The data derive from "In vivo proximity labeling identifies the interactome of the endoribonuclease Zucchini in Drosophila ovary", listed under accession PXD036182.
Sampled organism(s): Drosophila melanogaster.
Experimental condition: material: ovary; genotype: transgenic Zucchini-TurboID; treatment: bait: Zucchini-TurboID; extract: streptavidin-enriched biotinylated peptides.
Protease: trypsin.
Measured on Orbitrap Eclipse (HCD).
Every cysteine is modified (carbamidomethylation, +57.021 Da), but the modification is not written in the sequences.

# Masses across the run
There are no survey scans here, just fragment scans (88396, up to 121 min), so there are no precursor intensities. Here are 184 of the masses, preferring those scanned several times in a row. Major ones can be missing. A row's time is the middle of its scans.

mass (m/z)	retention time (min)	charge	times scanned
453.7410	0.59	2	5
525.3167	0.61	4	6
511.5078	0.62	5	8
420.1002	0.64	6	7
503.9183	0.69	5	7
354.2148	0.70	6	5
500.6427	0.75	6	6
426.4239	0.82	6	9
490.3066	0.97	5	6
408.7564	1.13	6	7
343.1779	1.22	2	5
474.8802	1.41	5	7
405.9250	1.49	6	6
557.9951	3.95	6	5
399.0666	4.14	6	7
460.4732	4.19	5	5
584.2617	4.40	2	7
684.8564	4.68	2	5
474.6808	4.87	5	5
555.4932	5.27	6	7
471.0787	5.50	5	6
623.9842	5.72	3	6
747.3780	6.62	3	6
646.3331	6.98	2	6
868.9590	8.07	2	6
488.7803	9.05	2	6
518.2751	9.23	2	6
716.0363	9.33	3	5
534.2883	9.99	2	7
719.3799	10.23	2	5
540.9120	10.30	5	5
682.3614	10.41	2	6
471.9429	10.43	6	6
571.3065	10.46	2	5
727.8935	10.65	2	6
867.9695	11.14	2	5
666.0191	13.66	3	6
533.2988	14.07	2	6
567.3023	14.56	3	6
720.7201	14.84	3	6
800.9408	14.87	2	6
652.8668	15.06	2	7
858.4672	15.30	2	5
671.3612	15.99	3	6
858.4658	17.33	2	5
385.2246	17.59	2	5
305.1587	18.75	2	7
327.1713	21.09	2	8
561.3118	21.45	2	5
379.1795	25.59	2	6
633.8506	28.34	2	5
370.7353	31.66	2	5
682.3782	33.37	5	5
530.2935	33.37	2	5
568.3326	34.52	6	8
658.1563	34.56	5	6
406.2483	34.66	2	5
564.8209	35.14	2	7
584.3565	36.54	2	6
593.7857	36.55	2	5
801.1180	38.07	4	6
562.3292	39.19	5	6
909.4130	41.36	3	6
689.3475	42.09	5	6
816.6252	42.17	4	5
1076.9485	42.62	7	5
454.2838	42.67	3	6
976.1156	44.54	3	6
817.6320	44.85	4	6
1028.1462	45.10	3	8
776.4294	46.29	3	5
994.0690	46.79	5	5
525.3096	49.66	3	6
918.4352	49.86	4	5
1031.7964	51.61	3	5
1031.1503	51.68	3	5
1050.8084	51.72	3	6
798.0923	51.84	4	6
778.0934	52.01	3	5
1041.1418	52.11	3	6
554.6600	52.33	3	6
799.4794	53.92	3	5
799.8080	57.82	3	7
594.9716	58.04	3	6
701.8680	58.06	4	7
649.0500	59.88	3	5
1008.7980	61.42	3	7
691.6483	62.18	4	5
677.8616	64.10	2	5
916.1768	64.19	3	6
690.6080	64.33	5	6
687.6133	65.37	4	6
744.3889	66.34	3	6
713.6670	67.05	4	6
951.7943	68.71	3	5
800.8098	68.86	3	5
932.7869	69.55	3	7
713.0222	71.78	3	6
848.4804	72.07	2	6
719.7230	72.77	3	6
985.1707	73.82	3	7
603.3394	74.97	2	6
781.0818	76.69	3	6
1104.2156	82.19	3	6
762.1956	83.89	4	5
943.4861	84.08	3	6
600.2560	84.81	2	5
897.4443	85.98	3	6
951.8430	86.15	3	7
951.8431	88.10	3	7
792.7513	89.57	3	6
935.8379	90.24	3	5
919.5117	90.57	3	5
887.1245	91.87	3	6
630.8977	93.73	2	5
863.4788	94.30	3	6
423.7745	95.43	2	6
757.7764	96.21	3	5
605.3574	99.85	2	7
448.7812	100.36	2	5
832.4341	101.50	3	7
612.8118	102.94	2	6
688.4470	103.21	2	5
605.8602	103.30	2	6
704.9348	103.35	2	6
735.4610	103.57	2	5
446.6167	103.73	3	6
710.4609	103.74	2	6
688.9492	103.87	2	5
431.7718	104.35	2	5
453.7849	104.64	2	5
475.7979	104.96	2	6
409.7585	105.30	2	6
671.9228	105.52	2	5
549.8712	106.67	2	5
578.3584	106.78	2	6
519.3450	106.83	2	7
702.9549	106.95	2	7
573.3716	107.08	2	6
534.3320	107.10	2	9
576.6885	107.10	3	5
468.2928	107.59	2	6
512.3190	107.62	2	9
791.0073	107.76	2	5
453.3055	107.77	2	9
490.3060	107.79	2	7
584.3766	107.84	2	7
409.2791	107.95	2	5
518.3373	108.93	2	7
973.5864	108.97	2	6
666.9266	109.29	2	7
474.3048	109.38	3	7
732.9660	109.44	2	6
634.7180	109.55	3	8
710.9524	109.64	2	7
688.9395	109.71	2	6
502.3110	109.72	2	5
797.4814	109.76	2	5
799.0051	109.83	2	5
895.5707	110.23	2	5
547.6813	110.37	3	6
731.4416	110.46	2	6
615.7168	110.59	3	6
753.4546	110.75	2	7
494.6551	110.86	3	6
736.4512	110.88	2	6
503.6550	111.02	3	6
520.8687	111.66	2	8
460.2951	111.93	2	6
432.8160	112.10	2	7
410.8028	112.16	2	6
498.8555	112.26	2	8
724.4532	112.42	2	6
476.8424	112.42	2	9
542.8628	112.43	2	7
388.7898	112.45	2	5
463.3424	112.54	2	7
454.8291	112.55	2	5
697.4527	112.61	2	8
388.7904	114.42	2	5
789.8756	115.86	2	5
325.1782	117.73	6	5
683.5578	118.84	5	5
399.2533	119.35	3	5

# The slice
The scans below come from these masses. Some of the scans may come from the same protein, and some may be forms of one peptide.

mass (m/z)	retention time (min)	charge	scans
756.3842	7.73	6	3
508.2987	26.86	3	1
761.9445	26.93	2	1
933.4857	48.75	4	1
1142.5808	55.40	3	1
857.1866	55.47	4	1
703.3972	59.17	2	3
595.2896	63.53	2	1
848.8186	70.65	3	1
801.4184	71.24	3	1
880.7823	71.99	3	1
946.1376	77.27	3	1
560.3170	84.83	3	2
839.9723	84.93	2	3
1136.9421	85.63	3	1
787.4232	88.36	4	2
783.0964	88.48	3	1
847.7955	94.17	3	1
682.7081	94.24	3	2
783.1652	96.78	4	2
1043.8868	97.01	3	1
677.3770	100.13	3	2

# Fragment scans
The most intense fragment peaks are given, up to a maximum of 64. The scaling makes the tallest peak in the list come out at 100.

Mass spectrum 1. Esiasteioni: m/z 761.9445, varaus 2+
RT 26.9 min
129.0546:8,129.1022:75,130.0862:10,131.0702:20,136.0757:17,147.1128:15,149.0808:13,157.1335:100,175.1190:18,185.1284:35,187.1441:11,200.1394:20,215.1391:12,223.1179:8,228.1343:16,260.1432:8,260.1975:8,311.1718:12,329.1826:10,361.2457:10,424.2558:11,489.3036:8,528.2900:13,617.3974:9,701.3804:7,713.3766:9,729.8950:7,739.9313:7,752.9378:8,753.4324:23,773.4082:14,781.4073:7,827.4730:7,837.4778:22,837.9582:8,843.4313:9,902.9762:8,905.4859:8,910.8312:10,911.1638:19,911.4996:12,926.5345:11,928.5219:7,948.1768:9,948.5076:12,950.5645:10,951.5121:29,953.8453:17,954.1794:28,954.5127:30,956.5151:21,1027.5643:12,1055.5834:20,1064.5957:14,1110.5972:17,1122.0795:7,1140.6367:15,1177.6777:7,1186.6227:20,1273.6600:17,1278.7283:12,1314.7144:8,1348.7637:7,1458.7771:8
Best match: NITLIGINRPQQR
Estimated confidence: fairly confident
Ion assignments: 175.12 -> y1 | 200.14 -> a2 | 228.13 -> b2 | 311.17 -> b3-H2O | 329.18 -> b3 | 424.26 -> b4-H2O | 489.30 -> b9-H2O 2+ | 528.29 -> y4 | 752.94 -> p-H2O 2+ | 753.43 -> p-NH3 2+ | 781.41 -> y6-NH3 | 951.51 -> y8-NH3 | 1064.60 -> y9-NH3 | 1177.68 -> y10-NH3 | 1278.73 -> y11-NH3 | 1348.76 -> b12

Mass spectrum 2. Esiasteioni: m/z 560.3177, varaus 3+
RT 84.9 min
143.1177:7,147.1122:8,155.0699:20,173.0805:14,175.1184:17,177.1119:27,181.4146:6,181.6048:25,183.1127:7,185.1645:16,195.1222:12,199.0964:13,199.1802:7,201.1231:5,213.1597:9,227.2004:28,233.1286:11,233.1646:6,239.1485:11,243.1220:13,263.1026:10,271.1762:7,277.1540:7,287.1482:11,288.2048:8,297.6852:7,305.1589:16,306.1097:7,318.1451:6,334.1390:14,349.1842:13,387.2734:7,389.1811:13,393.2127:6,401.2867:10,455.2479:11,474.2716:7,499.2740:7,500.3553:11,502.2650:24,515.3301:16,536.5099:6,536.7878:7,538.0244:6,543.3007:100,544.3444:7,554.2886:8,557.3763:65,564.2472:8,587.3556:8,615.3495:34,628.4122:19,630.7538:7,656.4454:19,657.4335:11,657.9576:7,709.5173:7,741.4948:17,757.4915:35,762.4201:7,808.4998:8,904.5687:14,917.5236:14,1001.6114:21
Best match: PYGAILFCTVGVLLR
Estimated confidence: confident
Ion assignments: 175.12 -> y1 | 233.13 -> a2 | 271.18 -> y2-NH3 | 288.20 -> y2 | 318.15 -> b3 | 389.18 -> b4 | 401.29 -> y3 | 474.27 -> a5 | 500.36 -> y4 | 502.27 -> b5 | 557.38 -> y5 | 587.36 -> a6 | 615.35 -> b6 | 656.45 -> y6 | 757.49 -> y7 | 762.42 -> b7 | 917.52 -> y8

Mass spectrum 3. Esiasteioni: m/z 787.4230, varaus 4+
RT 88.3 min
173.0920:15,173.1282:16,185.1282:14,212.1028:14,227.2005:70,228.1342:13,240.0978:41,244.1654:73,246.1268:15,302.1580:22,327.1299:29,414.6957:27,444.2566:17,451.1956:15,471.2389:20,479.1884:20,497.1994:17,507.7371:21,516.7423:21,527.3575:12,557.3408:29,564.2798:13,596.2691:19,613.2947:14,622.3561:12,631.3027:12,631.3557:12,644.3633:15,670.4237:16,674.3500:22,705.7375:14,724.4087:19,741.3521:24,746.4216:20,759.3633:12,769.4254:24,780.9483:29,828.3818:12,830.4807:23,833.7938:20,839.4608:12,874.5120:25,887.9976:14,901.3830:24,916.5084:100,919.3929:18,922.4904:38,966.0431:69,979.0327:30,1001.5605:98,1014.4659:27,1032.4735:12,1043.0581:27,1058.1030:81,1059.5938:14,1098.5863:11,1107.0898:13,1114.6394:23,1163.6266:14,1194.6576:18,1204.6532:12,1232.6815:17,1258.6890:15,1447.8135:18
Best match: QQSSTVQCILAVGDVISKQMVKFAGNIPK
Estimated confidence: confident
Ion assignments: 185.13 -> internal LA | 228.13 -> internal VQ | 240.10 -> b2-NH3 | 244.17 -> y2 | 327.13 -> b3-NH3 | 613.29 -> b6-H2O | 631.30 -> b6 | 644.36 -> y18 3+ | 705.74 -> y20 3+ | 724.41 -> y13 2+ | 741.35 -> b7-H2O | 746.42 -> y7 | 759.36 -> b7 | 780.95 -> y14 2+ | 830.48 -> y15 2+ | 839.46 -> y23 3+ | 874.51 -> y8 | 888.00 -> y16 2+ | 901.38 -> b8-H2O | 916.51 -> y17 2+ | 919.39 -> b8 | 966.04 -> y18 2+ | 1001.56 -> y19 2+ | 1014.47 -> b9-H2O | 1032.47 -> b9 | 1058.10 -> y20 2+ | 1114.64 -> y21 2+ | 1194.66 -> y22 2+ | 1232.68 -> y11 | 1258.69 -> y23 2+ | 1447.81 -> y13

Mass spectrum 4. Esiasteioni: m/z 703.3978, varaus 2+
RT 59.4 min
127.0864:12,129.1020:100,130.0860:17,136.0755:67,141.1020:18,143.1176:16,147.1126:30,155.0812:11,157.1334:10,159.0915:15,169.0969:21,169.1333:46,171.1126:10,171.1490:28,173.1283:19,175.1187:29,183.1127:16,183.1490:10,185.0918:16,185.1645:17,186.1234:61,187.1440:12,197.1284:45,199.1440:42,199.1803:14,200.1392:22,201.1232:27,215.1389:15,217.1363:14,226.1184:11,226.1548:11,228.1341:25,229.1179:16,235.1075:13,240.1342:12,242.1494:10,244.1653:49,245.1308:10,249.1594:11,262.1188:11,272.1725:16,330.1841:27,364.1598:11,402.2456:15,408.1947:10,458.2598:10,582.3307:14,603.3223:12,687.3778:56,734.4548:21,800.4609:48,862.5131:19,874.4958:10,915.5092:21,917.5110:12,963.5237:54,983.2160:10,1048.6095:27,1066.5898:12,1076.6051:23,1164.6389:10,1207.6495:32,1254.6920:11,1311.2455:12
Best match: VVMLYLGLDNIR
Estimated confidence: confident
Ion assignments: 136.08 -> imm(Y) | 171.15 -> a2 | 175.12 -> y1 | 199.14 -> b2 | 330.18 -> b3 | 402.25 -> y3 | 408.19 -> internal MLY | 687.38 -> y6 | 800.46 -> y7 | 963.52 -> y8 | 1076.61 -> y9 | 1207.65 -> y10

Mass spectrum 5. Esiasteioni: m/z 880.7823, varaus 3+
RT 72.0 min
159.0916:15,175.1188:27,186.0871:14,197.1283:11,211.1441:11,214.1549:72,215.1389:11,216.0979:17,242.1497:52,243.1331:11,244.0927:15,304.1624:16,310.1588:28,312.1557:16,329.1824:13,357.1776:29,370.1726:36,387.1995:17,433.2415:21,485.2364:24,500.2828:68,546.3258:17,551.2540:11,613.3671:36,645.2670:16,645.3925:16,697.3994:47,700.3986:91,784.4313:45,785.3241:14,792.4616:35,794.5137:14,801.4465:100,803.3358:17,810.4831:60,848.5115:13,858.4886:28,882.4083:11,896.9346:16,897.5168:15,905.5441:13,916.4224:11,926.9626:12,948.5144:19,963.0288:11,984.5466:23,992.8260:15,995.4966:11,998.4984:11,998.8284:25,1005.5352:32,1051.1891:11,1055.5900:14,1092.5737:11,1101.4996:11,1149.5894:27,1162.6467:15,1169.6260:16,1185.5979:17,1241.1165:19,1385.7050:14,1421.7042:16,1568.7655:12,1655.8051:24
Best match: IESCTEQSLELSVEQIFVISQAK as its M+2 isotope
Estimated confidence: fairly confident
Ion assignments: 215.14 -> a2 | 243.13 -> b2 | 312.16 -> b3-H2O | 329.18 -> y3-NH3 | 433.24 -> y4 | 546.33 -> y5 | 645.39 -> y6 | 792.46 -> y7 | 905.54 -> y8 | 1162.65 -> y10

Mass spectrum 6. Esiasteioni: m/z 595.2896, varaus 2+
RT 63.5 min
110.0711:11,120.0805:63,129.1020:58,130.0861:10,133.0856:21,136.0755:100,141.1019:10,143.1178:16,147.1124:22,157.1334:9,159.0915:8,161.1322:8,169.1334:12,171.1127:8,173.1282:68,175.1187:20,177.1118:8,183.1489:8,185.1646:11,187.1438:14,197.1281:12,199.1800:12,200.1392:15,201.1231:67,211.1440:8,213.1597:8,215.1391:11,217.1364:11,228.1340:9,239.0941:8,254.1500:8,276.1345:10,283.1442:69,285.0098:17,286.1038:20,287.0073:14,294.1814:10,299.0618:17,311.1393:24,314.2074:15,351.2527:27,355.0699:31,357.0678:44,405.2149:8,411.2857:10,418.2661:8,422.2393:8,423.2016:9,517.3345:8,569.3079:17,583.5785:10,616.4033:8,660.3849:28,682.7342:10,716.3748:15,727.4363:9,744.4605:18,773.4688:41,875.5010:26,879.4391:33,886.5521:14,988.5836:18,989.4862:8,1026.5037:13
Best match: YFYFFQFK
Estimated confidence: confident
Ion assignments: 120.08 -> imm(F) | 129.10 -> y1-H2O | 130.09 -> y1-NH3 | 136.08 -> imm(Y) | 147.11 -> y1 | 283.14 -> a2 | 294.18 -> y2 | 311.14 -> b2 | 405.21 -> y3-NH3 | 422.24 -> y3 | 423.20 -> internal FFQ | 569.31 -> y4 | 716.37 -> y5 | 879.44 -> y6 | 1026.50 -> y7

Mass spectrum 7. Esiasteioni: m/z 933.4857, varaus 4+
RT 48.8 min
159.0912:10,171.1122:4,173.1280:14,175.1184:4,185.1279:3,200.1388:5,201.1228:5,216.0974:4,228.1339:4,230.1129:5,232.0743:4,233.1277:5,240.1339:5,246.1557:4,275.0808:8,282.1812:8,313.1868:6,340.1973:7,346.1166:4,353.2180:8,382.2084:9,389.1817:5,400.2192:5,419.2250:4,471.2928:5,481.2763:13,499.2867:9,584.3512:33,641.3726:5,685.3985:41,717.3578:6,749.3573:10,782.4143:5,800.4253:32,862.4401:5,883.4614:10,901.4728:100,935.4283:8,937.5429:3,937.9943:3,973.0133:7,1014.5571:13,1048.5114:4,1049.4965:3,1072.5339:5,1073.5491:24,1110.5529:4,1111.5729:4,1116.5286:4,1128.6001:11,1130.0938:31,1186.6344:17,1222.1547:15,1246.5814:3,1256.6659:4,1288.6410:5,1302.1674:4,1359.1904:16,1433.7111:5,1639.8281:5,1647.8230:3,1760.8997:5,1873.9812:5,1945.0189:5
Best match: LAQSVPNKVYSMDLVAARSDIIACNITDTPLQAR
Estimated confidence: confident
Ion assignments: 171.11 -> internal VA | 175.12 -> y1 | 185.13 -> b2 | 200.14 -> internal NI-CO | 216.10 -> internal QS | 228.13 -> internal NI | 232.07 -> internal AC | 246.16 -> y2 | 275.08 -> internal CN | 313.19 -> b3 | 340.20 -> internal PNK | 346.12 -> internal ACN | 382.21 -> b4-H2O | 400.22 -> b4 | 471.29 -> a5 | 481.28 -> b5-H2O | 499.29 -> b5 | 584.35 -> y5 | 685.40 -> y6 | 717.36 -> b13 2+ | 782.41 -> y7-H2O | 800.43 -> y7 | 883.46 -> y8-H2O | 901.47 -> y8 | 937.54 -> b9 | 1014.56 -> y9 | 1073.55 -> b20 2+ | 1111.57 -> y10-NH3 | 1128.60 -> y10 | 1130.09 -> b21 2+ | 1186.63 -> b22 2+ | 1222.15 -> b23 2+ | 1288.64 -> y11 | 1302.17 -> b24 2+ | 1359.19 -> b25 2+ | 1433.71 -> b13

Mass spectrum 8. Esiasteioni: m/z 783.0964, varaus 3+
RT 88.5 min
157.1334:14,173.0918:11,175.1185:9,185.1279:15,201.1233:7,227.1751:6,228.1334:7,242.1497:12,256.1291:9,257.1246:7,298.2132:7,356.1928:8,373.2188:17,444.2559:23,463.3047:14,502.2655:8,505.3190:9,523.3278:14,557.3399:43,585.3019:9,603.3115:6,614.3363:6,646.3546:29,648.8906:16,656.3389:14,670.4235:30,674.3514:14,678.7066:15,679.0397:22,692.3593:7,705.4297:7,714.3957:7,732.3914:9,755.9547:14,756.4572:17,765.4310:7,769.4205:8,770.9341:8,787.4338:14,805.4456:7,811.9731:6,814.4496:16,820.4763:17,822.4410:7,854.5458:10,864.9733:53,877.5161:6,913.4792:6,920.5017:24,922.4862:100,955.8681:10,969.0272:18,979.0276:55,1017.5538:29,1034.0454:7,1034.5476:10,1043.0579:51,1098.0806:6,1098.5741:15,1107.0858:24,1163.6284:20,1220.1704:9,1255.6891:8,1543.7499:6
Best match: ALEPPPVDAVIEAEVLLREMR
Estimated confidence: fairly confident
Ion assignments: 157.13 -> a2 | 175.12 -> y1 | 185.13 -> b2 | 678.71 -> y18 3+ | 679.04 -> y18 3+ isotope | 822.44 -> y14 2+ | 920.50 -> y16 2+ | 969.03 -> y17 2+ | 1017.55 -> y18 2+
Probably co-isolated: TATFSIAILQQIDTSIRECQALILAPTR, charge 4, m/z 783.43; its peaks: 173.09 -> b2 | 373.22 -> y3 | 444.26 -> y4 | 557.34 -> y5 | 670.42 -> y6 | 692.36 -> b7 | 805.45 -> b8 | 854.55 -> y8

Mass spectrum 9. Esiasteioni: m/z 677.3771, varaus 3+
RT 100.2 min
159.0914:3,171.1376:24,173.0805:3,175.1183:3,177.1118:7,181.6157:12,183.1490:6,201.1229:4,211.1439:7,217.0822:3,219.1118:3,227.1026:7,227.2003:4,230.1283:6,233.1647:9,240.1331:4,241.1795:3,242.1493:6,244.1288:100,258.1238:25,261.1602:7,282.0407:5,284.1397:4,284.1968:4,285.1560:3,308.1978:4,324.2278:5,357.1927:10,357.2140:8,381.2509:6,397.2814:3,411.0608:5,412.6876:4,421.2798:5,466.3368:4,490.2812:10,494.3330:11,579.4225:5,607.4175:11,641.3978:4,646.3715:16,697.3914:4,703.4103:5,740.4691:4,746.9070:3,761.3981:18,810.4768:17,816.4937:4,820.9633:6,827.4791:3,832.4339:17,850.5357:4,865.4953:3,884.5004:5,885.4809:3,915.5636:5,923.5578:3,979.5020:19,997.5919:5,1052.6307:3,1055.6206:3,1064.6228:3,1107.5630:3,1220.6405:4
Best match: FLEPPLILQFADGVAMLR
Estimated confidence: confident
Ion assignments: 175.12 -> y1 | 233.16 -> a2 | 261.16 -> b2 | 308.20 -> internal PPL | 324.23 -> internal PLI | 421.28 -> internal PPLI | 490.28 -> y4 | 646.37 -> y6 | 697.39 -> b6 | 761.40 -> y7 | 810.48 -> b7 | 820.96 -> y15 2+ | 832.43 -> y8 | 885.48 -> y16 2+ | 923.56 -> b8 | 979.50 -> y9 | 1107.56 -> y10 | 1220.64 -> y11

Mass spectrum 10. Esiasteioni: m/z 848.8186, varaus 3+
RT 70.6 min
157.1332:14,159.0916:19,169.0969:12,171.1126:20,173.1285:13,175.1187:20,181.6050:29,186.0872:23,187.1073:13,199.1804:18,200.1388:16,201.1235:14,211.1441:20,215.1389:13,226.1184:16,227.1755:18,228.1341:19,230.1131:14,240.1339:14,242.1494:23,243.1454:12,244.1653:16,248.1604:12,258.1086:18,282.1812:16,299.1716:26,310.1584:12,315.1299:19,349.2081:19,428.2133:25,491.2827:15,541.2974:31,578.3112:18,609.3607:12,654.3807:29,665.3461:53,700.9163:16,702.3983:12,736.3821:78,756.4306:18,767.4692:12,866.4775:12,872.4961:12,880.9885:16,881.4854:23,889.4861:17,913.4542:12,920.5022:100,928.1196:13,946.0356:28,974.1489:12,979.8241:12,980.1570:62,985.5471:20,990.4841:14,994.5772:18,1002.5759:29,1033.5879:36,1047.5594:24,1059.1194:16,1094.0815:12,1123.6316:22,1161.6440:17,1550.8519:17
Best match: IGQELLIQVFNKQLALASSAATTK
Estimated confidence: confident
Ion assignments: 171.11 -> b2 | 186.09 -> internal GQ | 199.18 -> internal LL-CO | 200.14 -> internal QV-CO | 227.18 -> internal LL | 228.13 -> internal QV | 230.11 -> internal SAA | 242.15 -> internal IQ | 243.15 -> internal NK | 248.16 -> y2 | 258.11 -> internal QE | 299.17 -> b3 | 315.13 -> internal GQE | 349.21 -> y3 | 428.21 -> b4 | 491.28 -> y5 | 541.30 -> b5 | 578.31 -> y6 | 654.38 -> b6 | 665.35 -> y7 | 702.40 -> y14 2+ | 736.38 -> y8 | 756.43 -> b13 2+ | 767.47 -> b7 | 889.49 -> y17 2+ | 920.50 -> y10 | 946.04 -> y18 2+ | 1002.58 -> y19 2+ | 1033.59 -> y11 | 1059.12 -> y20 2+ | 1123.63 -> y21 2+ | 1161.64 -> y12 | 1550.85 -> y15

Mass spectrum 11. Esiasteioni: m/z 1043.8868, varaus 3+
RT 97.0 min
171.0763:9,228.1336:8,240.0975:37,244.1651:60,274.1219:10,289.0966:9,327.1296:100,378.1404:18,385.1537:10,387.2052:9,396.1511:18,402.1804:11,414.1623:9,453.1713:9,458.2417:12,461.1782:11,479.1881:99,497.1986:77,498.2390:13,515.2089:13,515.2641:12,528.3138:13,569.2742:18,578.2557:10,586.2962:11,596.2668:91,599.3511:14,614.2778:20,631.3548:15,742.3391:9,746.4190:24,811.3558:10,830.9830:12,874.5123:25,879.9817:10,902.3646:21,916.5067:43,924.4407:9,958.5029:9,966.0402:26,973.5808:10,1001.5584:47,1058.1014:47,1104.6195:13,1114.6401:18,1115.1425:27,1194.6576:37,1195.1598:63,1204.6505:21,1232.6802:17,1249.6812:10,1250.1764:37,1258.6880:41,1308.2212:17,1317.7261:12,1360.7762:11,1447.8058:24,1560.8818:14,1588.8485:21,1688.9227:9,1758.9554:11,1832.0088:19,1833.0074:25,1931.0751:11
Against scan 3, this peptide measures about 17.02 Da lighter. Recurring here: scan 3's y13, y17 2+, y18 2+, y19 2+, y20 2+, y21 2+, y22 2+ and y23 2+. Shifted by that mass: that scan's b6 to 614.28, b7 to 742.34, b8 to 902.36.
Best match: [Gln->pyro-Glu]-QQSSTVQCILAVGDVISKQMVKFAGNIPK
Estimated confidence: confident
Ion assignments: 228.13 -> internal VQ | 240.10 -> b2 | 244.17 -> y2 | 274.12 -> internal CI | 289.10 -> internal QC | 327.13 -> b3 | 387.21 -> internal CIL | 396.15 -> b4-H2O | 402.18 -> internal QCI | 414.16 -> b4 | 458.24 -> internal CILA | 497.20 -> b5-H2O | 515.21 -> b5 | 515.26 -> internal QCIL | 528.31 -> y5 | 596.27 -> b6-H2O | 599.35 -> y6 | 614.28 -> b6 | 742.34 -> b7 | 746.42 -> y7 | 874.51 -> y8 | 902.36 -> b8 | 916.51 -> y17 2+ | 966.04 -> y18 2+ | 973.58 -> y9 | 1001.56 -> y19 2+ | 1058.10 -> y20 2+ | 1104.62 -> y10 | 1114.64 -> y21 2+ | 1115.14 -> y21 2+ isotope | 1194.66 -> y22 2+ | 1195.16 -> y22 2+ isotope | 1232.68 -> y11 | 1249.68 -> y23-H2O 2+ | 1250.18 -> y23-NH3 2+ | 1258.69 -> y23 2+ | 1308.22 -> y24 2+ | 1360.78 -> y12 | 1447.81 -> y13 | 1560.88 -> y14 | 1832.01 -> y17 | 1833.01 -> y17 isotope | 1931.08 -> y18

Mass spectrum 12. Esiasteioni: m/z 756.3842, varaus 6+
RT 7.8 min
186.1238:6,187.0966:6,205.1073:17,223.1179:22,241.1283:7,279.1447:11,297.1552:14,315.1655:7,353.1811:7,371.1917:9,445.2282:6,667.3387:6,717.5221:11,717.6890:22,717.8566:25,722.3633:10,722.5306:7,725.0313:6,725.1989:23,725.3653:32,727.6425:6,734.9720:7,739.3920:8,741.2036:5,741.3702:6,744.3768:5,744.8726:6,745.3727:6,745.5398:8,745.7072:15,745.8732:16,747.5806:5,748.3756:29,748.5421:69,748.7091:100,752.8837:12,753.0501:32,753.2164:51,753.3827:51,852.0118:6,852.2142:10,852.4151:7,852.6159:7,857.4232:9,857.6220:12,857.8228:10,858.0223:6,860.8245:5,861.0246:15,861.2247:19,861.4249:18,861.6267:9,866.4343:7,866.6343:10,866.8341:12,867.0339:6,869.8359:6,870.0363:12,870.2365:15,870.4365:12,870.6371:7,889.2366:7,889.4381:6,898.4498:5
Best match: no reliable match

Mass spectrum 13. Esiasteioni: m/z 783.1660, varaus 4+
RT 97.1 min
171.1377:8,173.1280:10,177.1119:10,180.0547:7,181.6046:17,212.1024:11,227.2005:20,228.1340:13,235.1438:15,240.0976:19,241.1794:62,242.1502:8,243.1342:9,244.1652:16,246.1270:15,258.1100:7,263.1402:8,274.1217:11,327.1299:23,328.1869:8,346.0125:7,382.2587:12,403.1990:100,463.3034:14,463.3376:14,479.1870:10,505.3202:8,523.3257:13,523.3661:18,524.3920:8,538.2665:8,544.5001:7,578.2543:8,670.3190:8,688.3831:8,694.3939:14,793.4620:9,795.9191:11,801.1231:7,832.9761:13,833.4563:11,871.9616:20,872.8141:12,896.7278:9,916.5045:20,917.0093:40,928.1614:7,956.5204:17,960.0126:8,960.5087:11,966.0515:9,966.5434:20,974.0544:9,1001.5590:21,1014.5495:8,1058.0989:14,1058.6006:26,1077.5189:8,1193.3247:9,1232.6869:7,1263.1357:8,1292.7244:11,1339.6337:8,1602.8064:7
The same neutral mass as scan 11, in a different charge state and at about the same time. Shared peaks include that scan's b2, b3, y2, y11, y17 2+, y18 2+, y19 2+ and y20 2+.
Best match: [Gln->pyro-Glu]-QQSSTVQCILAVGDVISKQMVKFAGNIPK
Estimated confidence: fairly confident
Ion assignments: 212.10 -> a2 | 240.10 -> b2 | 244.17 -> y2 | 327.13 -> b3 | 916.50 -> y17 2+ | 917.01 -> y17 2+ isotope | 966.05 -> y18 2+ | 1001.56 -> y19 2+ | 1058.10 -> y20 2+ | 1058.60 -> y20 2+ isotope | 1232.69 -> y11

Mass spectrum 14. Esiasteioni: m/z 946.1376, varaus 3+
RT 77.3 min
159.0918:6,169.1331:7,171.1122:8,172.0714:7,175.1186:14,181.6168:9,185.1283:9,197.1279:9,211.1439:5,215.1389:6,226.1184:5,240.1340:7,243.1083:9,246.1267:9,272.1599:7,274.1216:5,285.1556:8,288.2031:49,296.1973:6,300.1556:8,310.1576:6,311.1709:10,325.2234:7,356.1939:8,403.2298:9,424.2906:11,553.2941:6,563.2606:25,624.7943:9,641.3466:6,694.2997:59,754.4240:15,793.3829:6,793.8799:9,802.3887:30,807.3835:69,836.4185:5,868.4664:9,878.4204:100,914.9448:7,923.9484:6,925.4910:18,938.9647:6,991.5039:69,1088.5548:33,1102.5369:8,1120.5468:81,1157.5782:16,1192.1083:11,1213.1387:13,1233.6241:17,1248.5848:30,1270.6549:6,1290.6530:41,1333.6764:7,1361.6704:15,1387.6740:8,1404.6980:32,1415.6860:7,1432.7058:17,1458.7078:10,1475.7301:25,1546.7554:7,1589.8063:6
Best match: KPVVCGINGYCIANGLELALMCDLR
Estimated confidence: confident
Ion assignments: 169.13 -> internal PV-CO | 171.11 -> internal GI | 172.07 -> internal NG | 175.12 -> y1 | 185.13 -> internal IA | 197.13 -> internal PV | 243.11 -> internal ANG | 246.13 -> internal CI-CO | 274.12 -> internal CI | 285.16 -> internal GIN | 288.20 -> y2 | 296.20 -> internal PVV | 300.16 -> internal GLE | 325.22 -> b3 | 356.19 -> internal IANG | 403.23 -> y3 | 424.29 -> b4 | 563.26 -> y4 | 624.79 -> b11 2+ | 641.35 -> b6 | 694.30 -> y5 | 754.42 -> b7 | 793.38 -> b15-H2O 2+ | 793.88 -> b15-NH3 2+ | 802.39 -> b15 2+ | 807.38 -> y6 | 868.47 -> b8 | 878.42 -> y7 | 914.94 -> b17-NH3 2+ | 925.49 -> b9 | 991.50 -> y8 | 1088.55 -> b10 | 1102.54 -> y9-H2O | 1120.55 -> y9 | 1233.62 -> y10 | 1248.58 -> b11 | 1290.65 -> y11 | 1333.68 -> a12 | 1361.67 -> b12 | 1387.67 -> y12-NH3 | 1404.70 -> y12 | 1415.69 -> b13-NH3 | 1432.71 -> b13 | 1458.71 -> y13-NH3 | 1475.73 -> y13 | 1546.76 -> b14

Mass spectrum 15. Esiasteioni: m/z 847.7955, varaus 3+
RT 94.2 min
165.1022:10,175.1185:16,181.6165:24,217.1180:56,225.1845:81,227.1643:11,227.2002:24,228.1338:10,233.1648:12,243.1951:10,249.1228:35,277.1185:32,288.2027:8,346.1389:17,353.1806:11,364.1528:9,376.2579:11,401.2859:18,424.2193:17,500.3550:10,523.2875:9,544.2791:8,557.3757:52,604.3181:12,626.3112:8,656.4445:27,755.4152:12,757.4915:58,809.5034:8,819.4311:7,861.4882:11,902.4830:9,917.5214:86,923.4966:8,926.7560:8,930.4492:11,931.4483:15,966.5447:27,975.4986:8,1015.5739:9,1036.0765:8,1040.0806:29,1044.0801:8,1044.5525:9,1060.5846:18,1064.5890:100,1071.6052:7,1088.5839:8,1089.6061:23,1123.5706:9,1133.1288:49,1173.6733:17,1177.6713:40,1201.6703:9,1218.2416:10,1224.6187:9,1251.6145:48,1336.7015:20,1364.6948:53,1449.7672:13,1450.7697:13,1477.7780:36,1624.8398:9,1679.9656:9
Against scan 2, the neutral mass is about 862.43 Da heavier. The peaks in common include that scan's y1, y2, y3, y4, y5, y6, y7 and y8. Moved by the same mass: that scan's b4 to 1251.61 (b11 here), b5 to 1364.69 (b12 here), b6 to 1477.78 (b13 here), b7 to 1624.84 (b14 here).
Best match: FESVFPRPYGAILFCTVGVLLR
Estimated confidence: confident
Ion assignments: 175.12 -> y1 | 249.12 -> a2 | 277.12 -> b2 | 288.20 -> y2 | 346.14 -> b3-H2O | 364.15 -> b3 | 401.29 -> y3 | 500.36 -> y4 | 557.38 -> y5 | 626.31 -> b11 2+ | 656.44 -> y6 | 757.49 -> y7 | 917.52 -> y8 | 966.54 -> y17 2+ | 1040.08 -> y18 2+ | 1064.59 -> y9 | 1089.61 -> y19 2+ | 1133.13 -> y20 2+ | 1177.67 -> y10 | 1251.61 -> b11 | 1336.70 -> a12 | 1364.69 -> b12 | 1477.78 -> b13 | 1624.84 -> b14

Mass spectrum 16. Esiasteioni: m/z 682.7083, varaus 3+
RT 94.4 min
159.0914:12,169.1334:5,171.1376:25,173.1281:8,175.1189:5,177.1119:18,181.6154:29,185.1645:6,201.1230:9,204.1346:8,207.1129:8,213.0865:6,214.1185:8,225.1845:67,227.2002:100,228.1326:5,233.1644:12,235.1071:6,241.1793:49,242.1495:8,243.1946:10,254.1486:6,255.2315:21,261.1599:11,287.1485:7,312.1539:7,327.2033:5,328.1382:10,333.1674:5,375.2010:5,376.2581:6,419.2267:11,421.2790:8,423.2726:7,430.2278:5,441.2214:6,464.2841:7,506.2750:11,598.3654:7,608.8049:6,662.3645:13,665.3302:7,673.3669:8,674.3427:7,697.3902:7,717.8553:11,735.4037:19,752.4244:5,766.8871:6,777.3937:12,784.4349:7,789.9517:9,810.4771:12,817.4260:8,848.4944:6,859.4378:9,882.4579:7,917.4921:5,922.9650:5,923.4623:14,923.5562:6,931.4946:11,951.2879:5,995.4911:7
Relative to scan 9, this peptide measures about 15.99 Da heavier. Recurring here: that scan's b2, b6, b7, b8 and y1. Shifted by that mass: that scan's y4 to 506.28, y6 to 662.36, y7 to 777.39, y9 to 995.49.
Best match: FLEPPLILQFADGVAM[Oxidation]LR
Estimated confidence: fairly confident
Ion assignments: 175.12 -> y1 | 233.16 -> a2 | 261.16 -> b2 | 506.28 -> y4 | 598.37 -> y6-CH4SO | 662.36 -> y6 | 697.39 -> b6 | 777.39 -> y7 | 784.43 -> y8-CH4SO | 810.48 -> b7 | 923.56 -> b8 | 931.49 -> y9-CH4SO | 995.49 -> y9

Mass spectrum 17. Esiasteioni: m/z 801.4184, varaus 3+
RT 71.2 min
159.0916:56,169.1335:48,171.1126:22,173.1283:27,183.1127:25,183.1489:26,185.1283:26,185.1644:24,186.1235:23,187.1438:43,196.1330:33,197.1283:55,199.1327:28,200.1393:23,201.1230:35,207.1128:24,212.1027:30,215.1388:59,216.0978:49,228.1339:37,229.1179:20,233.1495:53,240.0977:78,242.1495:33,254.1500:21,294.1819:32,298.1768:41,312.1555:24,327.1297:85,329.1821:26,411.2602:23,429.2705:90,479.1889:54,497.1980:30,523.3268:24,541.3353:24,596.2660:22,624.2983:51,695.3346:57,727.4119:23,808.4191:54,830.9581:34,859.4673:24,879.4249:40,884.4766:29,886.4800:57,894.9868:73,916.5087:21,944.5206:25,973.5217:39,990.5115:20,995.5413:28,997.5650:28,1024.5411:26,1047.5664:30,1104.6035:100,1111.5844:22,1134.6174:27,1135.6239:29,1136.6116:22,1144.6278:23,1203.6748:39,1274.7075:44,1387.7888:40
Compared with scan 11, the neutral mass is about 727.41 Da lighter. Shared peaks include that scan's b2 and b3. Shifted by that mass, divided by the ion's charge: scan 11's y17 to 1104.60 (y10 here), y18 to 1203.67 (y11 here), y22 2+ to 830.96 (y15 2+ here), y23 2+ to 894.99 (y16 2+ here), y24 2+ to 944.52 (y17 2+ here).
Best match: [Gln->pyro-Glu]-QQSSTVQCILAVGDVISKQMVK
Estimated confidence: fairly confident
Ion assignments: 212.10 -> a2 | 228.13 -> internal AVG | 240.10 -> b2 | 327.13 -> b3 | 329.18 -> internal TVQ | 497.20 -> b5-H2O | 596.27 -> b6-H2O | 830.96 -> y15 2+ | 886.48 -> y16-NH3 2+ | 894.99 -> y16 2+ | 944.52 -> y17 2+ | 1104.60 -> y10 | 1203.67 -> y11 | 1274.71 -> y12 | 1387.79 -> y13

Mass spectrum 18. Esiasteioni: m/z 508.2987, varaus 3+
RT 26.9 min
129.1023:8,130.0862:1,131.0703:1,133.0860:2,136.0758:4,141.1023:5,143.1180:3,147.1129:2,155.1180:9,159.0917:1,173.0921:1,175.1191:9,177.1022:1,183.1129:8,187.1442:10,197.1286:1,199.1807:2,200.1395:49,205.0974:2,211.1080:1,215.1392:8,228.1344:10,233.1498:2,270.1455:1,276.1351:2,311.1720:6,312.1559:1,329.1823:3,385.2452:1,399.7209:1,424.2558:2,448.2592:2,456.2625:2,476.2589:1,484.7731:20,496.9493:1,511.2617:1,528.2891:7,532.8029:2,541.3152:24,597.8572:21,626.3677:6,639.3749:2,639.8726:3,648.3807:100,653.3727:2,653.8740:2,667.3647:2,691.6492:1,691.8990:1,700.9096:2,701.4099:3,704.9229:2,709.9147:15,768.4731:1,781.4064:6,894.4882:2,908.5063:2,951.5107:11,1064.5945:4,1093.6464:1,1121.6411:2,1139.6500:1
The same neutral mass as scan 1, at another charge and at about the same time. Recurring here: that scan's b2, b3, y1 and y4.
Best match: NITLIGINRPQQR
Estimated confidence: confident
Ion assignments: 175.12 -> y1 | 187.14 -> internal IT-CO | 197.13 -> internal IT-H2O | 200.14 -> a2 | 211.11 -> b2-NH3 | 215.14 -> internal IT | 228.13 -> b2 | 311.17 -> b3-H2O | 312.16 -> b3-NH3 | 329.18 -> b3 | 385.25 -> internal TLIG | 399.72 -> y6 2+ | 424.26 -> b4-H2O | 456.26 -> y7 2+ | 476.26 -> y8-NH3 2+ | 484.77 -> y8 2+ | 511.26 -> y4-NH3 | 528.29 -> y4 | 532.80 -> y9-NH3 2+ | 541.32 -> y9 2+ | 597.86 -> y10 2+ | 639.37 -> y11-H2O 2+ | 639.87 -> y11-NH3 2+ | 648.38 -> y11 2+ | 667.36 -> y5-NH3 | 704.92 -> y12 2+ | 781.41 -> y6-NH3 | 894.49 -> y7-NH3 | 951.51 -> y8-NH3 | 1064.59 -> y9-NH3

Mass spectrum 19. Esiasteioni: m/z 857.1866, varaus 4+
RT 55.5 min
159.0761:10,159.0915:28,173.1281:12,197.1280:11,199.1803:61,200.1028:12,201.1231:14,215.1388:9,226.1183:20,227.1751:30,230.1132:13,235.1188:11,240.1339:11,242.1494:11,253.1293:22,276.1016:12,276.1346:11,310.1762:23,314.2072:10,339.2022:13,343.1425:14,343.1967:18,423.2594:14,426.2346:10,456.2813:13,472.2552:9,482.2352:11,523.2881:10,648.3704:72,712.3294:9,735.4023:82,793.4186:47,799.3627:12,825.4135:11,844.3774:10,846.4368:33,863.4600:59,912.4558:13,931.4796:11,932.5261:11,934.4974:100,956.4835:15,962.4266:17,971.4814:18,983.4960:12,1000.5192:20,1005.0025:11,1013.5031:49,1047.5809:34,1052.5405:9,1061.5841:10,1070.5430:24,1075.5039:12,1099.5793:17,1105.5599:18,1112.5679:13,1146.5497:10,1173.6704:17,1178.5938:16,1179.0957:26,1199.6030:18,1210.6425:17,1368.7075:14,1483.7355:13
Best match: IISAASEGGANVFTVSYFKDSAYLAQSPQLYK
Estimated confidence: confident
Ion assignments: 159.08 -> internal SA | 173.13 -> internal IS-CO | 199.18 -> a2 | 200.10 -> internal AQ | 201.12 -> internal IS | 226.12 -> internal PQ | 227.18 -> b2 | 230.11 -> internal SAA | 242.15 -> internal QL | 310.18 -> y2 | 314.21 -> b3 | 339.20 -> internal PQL | 343.20 -> internal ISAA | 423.26 -> y3 | 426.23 -> internal SPQL | 456.28 -> b5 | 648.37 -> y5 | 735.40 -> y6 | 846.44 -> y7-NH3 | 863.46 -> y7 | 934.50 -> y8 | 971.48 -> b11 | 1005.00 -> y17 2+ | 1047.58 -> y9 | 1052.54 -> b12-H2O | 1070.54 -> b12 | 1178.59 -> y20 2+ | 1179.10 -> y20 2+ isotope | 1199.60 -> b13-H2O | 1210.64 -> y10 | 1368.71 -> y12 | 1483.74 -> y13

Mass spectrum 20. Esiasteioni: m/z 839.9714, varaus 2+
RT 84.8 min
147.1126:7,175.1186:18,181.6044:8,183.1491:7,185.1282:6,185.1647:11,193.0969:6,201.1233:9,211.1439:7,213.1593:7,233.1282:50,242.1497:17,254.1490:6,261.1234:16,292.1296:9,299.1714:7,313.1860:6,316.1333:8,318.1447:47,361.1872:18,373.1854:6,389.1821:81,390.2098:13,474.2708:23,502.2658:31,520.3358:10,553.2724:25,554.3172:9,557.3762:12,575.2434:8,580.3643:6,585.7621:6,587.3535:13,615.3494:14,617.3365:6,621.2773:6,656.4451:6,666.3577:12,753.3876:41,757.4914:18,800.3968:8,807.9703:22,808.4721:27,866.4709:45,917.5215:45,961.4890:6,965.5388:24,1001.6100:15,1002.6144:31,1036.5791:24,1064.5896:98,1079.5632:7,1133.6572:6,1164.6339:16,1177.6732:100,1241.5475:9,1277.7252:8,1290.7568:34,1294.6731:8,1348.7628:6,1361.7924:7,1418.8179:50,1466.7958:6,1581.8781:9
The same neutral mass as scan 2, in a different charge state and at about the same time. Shared peaks include scan 2's b4, b5, b6, y1, y5, y6, y7 and y8.
Best match: PYGAILFCTVGVLLR
Estimated confidence: confident
Ion assignments: 175.12 -> y1 | 185.13 -> internal AI | 185.16 -> internal VL-CO | 201.12 -> internal TV | 213.16 -> internal VL | 233.13 -> a2 | 242.15 -> internal GAI | 261.12 -> b2 | 292.13 -> internal YGA | 318.14 -> b3 | 361.19 -> a4 | 389.18 -> b4 | 474.27 -> a5 | 502.27 -> b5 | 557.38 -> y5 | 587.35 -> a6 | 615.35 -> b6 | 656.45 -> y6 | 757.49 -> y7 | 917.52 -> y8 | 1064.59 -> y9 | 1177.67 -> y10 | 1290.76 -> y11 | 1361.79 -> y12 | 1418.82 -> y13 | 1581.88 -> y14

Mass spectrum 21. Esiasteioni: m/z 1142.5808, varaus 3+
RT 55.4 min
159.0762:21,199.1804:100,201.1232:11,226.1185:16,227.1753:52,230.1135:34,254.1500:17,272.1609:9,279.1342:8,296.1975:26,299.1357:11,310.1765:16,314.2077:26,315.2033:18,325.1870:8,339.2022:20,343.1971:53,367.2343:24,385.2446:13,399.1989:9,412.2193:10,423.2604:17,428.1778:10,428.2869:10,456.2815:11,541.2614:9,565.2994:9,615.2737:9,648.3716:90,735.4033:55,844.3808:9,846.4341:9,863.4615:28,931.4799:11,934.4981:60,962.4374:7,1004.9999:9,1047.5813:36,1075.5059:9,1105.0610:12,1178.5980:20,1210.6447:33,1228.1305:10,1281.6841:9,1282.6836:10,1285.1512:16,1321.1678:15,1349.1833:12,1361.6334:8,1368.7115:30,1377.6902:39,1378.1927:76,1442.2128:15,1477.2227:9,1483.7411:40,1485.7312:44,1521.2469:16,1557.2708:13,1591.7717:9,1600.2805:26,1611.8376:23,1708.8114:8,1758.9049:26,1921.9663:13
Same neutral mass as scan 19, in a different charge state and at about the same time. Shared peaks include that scan's y7, y8, y9, y10, y12, y13, y17 2+ and y20 2+.
Best match: IISAASEGGANVFTVSYFKDSAYLAQSPQLYK
Estimated confidence: confident
Ion assignments: 159.08 -> internal SA | 199.18 -> a2 | 201.12 -> internal IS | 226.12 -> internal PQ | 227.18 -> b2 | 230.11 -> internal SAA | 254.15 -> internal ISA-H2O | 272.16 -> internal ISA | 296.20 -> b3-H2O | 310.18 -> y2 | 314.21 -> b3 | 339.20 -> internal PQL | 343.20 -> internal ISAA | 367.23 -> b4-H2O | 385.24 -> b4 | 423.26 -> y3 | 428.29 -> a5 | 456.28 -> b5 | 648.37 -> y5 | 735.40 -> y6 | 846.43 -> y7-NH3 | 863.46 -> y7 | 934.50 -> y8 | 1005.00 -> y17 2+ | 1047.58 -> y9 | 1105.06 -> y19 2+ | 1178.60 -> y20 2+ | 1210.64 -> y10 | 1228.13 -> y21 2+ | 1281.68 -> y11 | 1282.68 -> y11 isotope | 1285.15 -> y22 2+ | 1349.18 -> y24 2+ | 1368.71 -> y12 | 1377.69 -> y25 2+ | 1378.19 -> y25 2+ isotope | 1442.21 -> y26 2+ | 1477.22 -> y27-NH3 2+ | 1483.74 -> y13 | 1485.73 -> y27 2+ | 1521.25 -> y28 2+ | 1591.77 -> y30-NH3 2+ | 1600.28 -> y30 2+ | 1611.84 -> y14 | 1758.90 -> y15 | 1921.97 -> y16

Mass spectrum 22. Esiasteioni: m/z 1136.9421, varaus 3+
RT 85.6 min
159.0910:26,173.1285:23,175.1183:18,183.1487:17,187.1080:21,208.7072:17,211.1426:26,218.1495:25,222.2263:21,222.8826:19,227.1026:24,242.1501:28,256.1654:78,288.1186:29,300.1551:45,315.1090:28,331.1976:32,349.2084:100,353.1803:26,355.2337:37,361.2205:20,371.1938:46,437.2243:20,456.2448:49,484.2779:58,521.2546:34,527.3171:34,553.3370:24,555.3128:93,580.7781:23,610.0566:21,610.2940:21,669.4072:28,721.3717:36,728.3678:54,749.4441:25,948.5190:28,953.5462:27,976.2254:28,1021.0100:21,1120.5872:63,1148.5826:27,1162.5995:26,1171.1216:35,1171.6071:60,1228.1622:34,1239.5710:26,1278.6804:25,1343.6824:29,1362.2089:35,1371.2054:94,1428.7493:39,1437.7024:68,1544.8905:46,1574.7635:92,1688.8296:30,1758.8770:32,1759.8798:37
Best match: AALVEALGETLTPVVSVAIHGTQITTDSLSTDAK
Estimated confidence: fairly confident
Ion assignments: 187.11 -> internal VS | 218.15 -> y2 | 242.15 -> internal QI | 256.17 -> b3 | 288.12 -> internal GET | 300.16 -> internal VEA | 355.23 -> b4 | 371.19 -> internal EALG | 484.28 -> b5 | 521.25 -> y5 | 527.32 -> a6 | 553.34 -> internal PVVSVA | 555.31 -> b6 | 721.37 -> y7 | 1120.59 -> y22 2+ | 1162.60 -> y23-NH3 2+ | 1171.12 -> y23 2+ | 1228.16 -> b25-NH3 2+ | 1362.21 -> y27-H2O 2+ | 1371.21 -> y27 2+ | 1437.70 -> y14 | 1574.76 -> y15 | 1758.88 -> y17 | 1759.88 -> y17 isotope

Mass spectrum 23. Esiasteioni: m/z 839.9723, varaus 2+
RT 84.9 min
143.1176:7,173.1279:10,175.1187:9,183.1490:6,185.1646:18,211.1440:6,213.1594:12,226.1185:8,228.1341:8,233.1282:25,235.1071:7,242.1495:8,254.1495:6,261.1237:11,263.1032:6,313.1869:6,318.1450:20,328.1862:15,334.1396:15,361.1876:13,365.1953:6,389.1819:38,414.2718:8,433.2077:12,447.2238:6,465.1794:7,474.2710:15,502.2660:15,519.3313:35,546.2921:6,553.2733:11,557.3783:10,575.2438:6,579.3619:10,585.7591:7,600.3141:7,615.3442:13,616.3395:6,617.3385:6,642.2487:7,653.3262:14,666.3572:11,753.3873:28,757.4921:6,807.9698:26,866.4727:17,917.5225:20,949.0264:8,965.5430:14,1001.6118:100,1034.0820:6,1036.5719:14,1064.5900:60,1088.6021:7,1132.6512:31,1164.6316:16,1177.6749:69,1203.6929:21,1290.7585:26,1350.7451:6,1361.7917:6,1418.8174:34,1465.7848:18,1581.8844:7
Same neutral mass as scan 2, in a different charge state and at about the same time. The peaks in common include scan 2's b3, b4, b5, b6, y1, y5, y7 and y8.
Best match: PYGAILFCTVGVLLR
Estimated confidence: confident
Ion assignments: 175.12 -> y1 | 233.13 -> a2 | 242.15 -> internal GAI | 261.12 -> b2 | 318.15 -> b3 | 361.19 -> a4 | 389.18 -> b4 | 474.27 -> a5 | 502.27 -> b5 | 557.38 -> y5 | 615.34 -> b6 | 757.49 -> y7 | 917.52 -> y8 | 1064.59 -> y9 | 1177.67 -> y10 | 1290.76 -> y11 | 1361.79 -> y12 | 1418.82 -> y13 | 1581.88 -> y14

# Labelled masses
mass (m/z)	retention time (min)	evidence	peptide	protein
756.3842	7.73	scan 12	unknown	-
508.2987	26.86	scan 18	NITLIGINRPQQR	Srlp
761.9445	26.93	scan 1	NITLIGINRPQQR	Srlp
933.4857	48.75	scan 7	LAQSVPNKVYSMDLVAARSDIIACNITDTPLQAR	CG7137
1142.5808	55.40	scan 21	IISAASEGGANVFTVSYFKDSAYLAQSPQLYK	AspRS
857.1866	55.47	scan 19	IISAASEGGANVFTVSYFKDSAYLAQSPQLYK	AspRS
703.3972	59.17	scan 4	VVMLYLGLDNIR	AspRS
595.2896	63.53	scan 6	YFYFFQFK	CG7137
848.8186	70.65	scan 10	IGQELLIQVFNKQLALASSAATTK	Taf2
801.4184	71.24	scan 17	[Gln->pyro-Glu]-QQSSTVQCILAVGDVISKQMVK	AspRS
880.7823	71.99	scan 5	IESCTEQSLELSVEQIFVISQAK as its M+2 isotope	AspRS
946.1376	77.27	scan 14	KPVVCGINGYCIANGLELALMCDLR	Srlp
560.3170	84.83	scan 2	PYGAILFCTVGVLLR	mle
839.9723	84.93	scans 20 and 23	PYGAILFCTVGVLLR	mle
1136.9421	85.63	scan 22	AALVEALGETLTPVVSVAIHGTQITTDSLSTDAK	Taf2
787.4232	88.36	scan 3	QQSSTVQCILAVGDVISKQMVKFAGNIPK	AspRS
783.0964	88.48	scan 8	ALEPPPVDAVIEAEVLLREMR	mle
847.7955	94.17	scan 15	FESVFPRPYGAILFCTVGVLLR	mle
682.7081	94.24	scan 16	FLEPPLILQFADGVAM[Oxidation]LR	AspRS
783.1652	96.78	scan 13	[Gln->pyro-Glu]-QQSSTVQCILAVGDVISKQMVKFAGNIPK	AspRS
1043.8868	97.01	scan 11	[Gln->pyro-Glu]-QQSSTVQCILAVGDVISKQMVKFAGNIPK	AspRS
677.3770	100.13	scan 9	FLEPPLILQFADGVAMLR	AspRS

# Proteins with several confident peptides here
- Scans 1, 14 and 18: 2 peptides of LP03547p (Srlp, Q9VG69). These scans cover residues 56-68 and 142-166 of its 378 residues.
- Scans 2, 8, 15, 20 and 23: 3 peptides of Dosage compensation regulator mle (mle, P24785). These scans cover residues 471-492 and 824-844 of its 1293 residues.
- Scans 3, 4, 5, 9, 11, 13, 16, 17, 19 and 21: 6 peptides of Aspartate--tRNA ligase, cytoplasmic (AspRS, Q9XYM1). These scans cover residues 111-139, 156-178, 253-284, 369-386 and 506-517 of its 531 residues.
- Scans 6 and 7: 2 peptides of Ribosomal RNA-processing protein 8 (CG7137, Q7K2B0). These scans cover residues 226-259 and 327-334 of its 358 residues.
- Scans 10 and 22: 2 peptides of Transcription initiation factor TFIID subunit 2 (Taf2, Q24325). These scans cover residues 467-490 and 799-832 of its 1221 residues.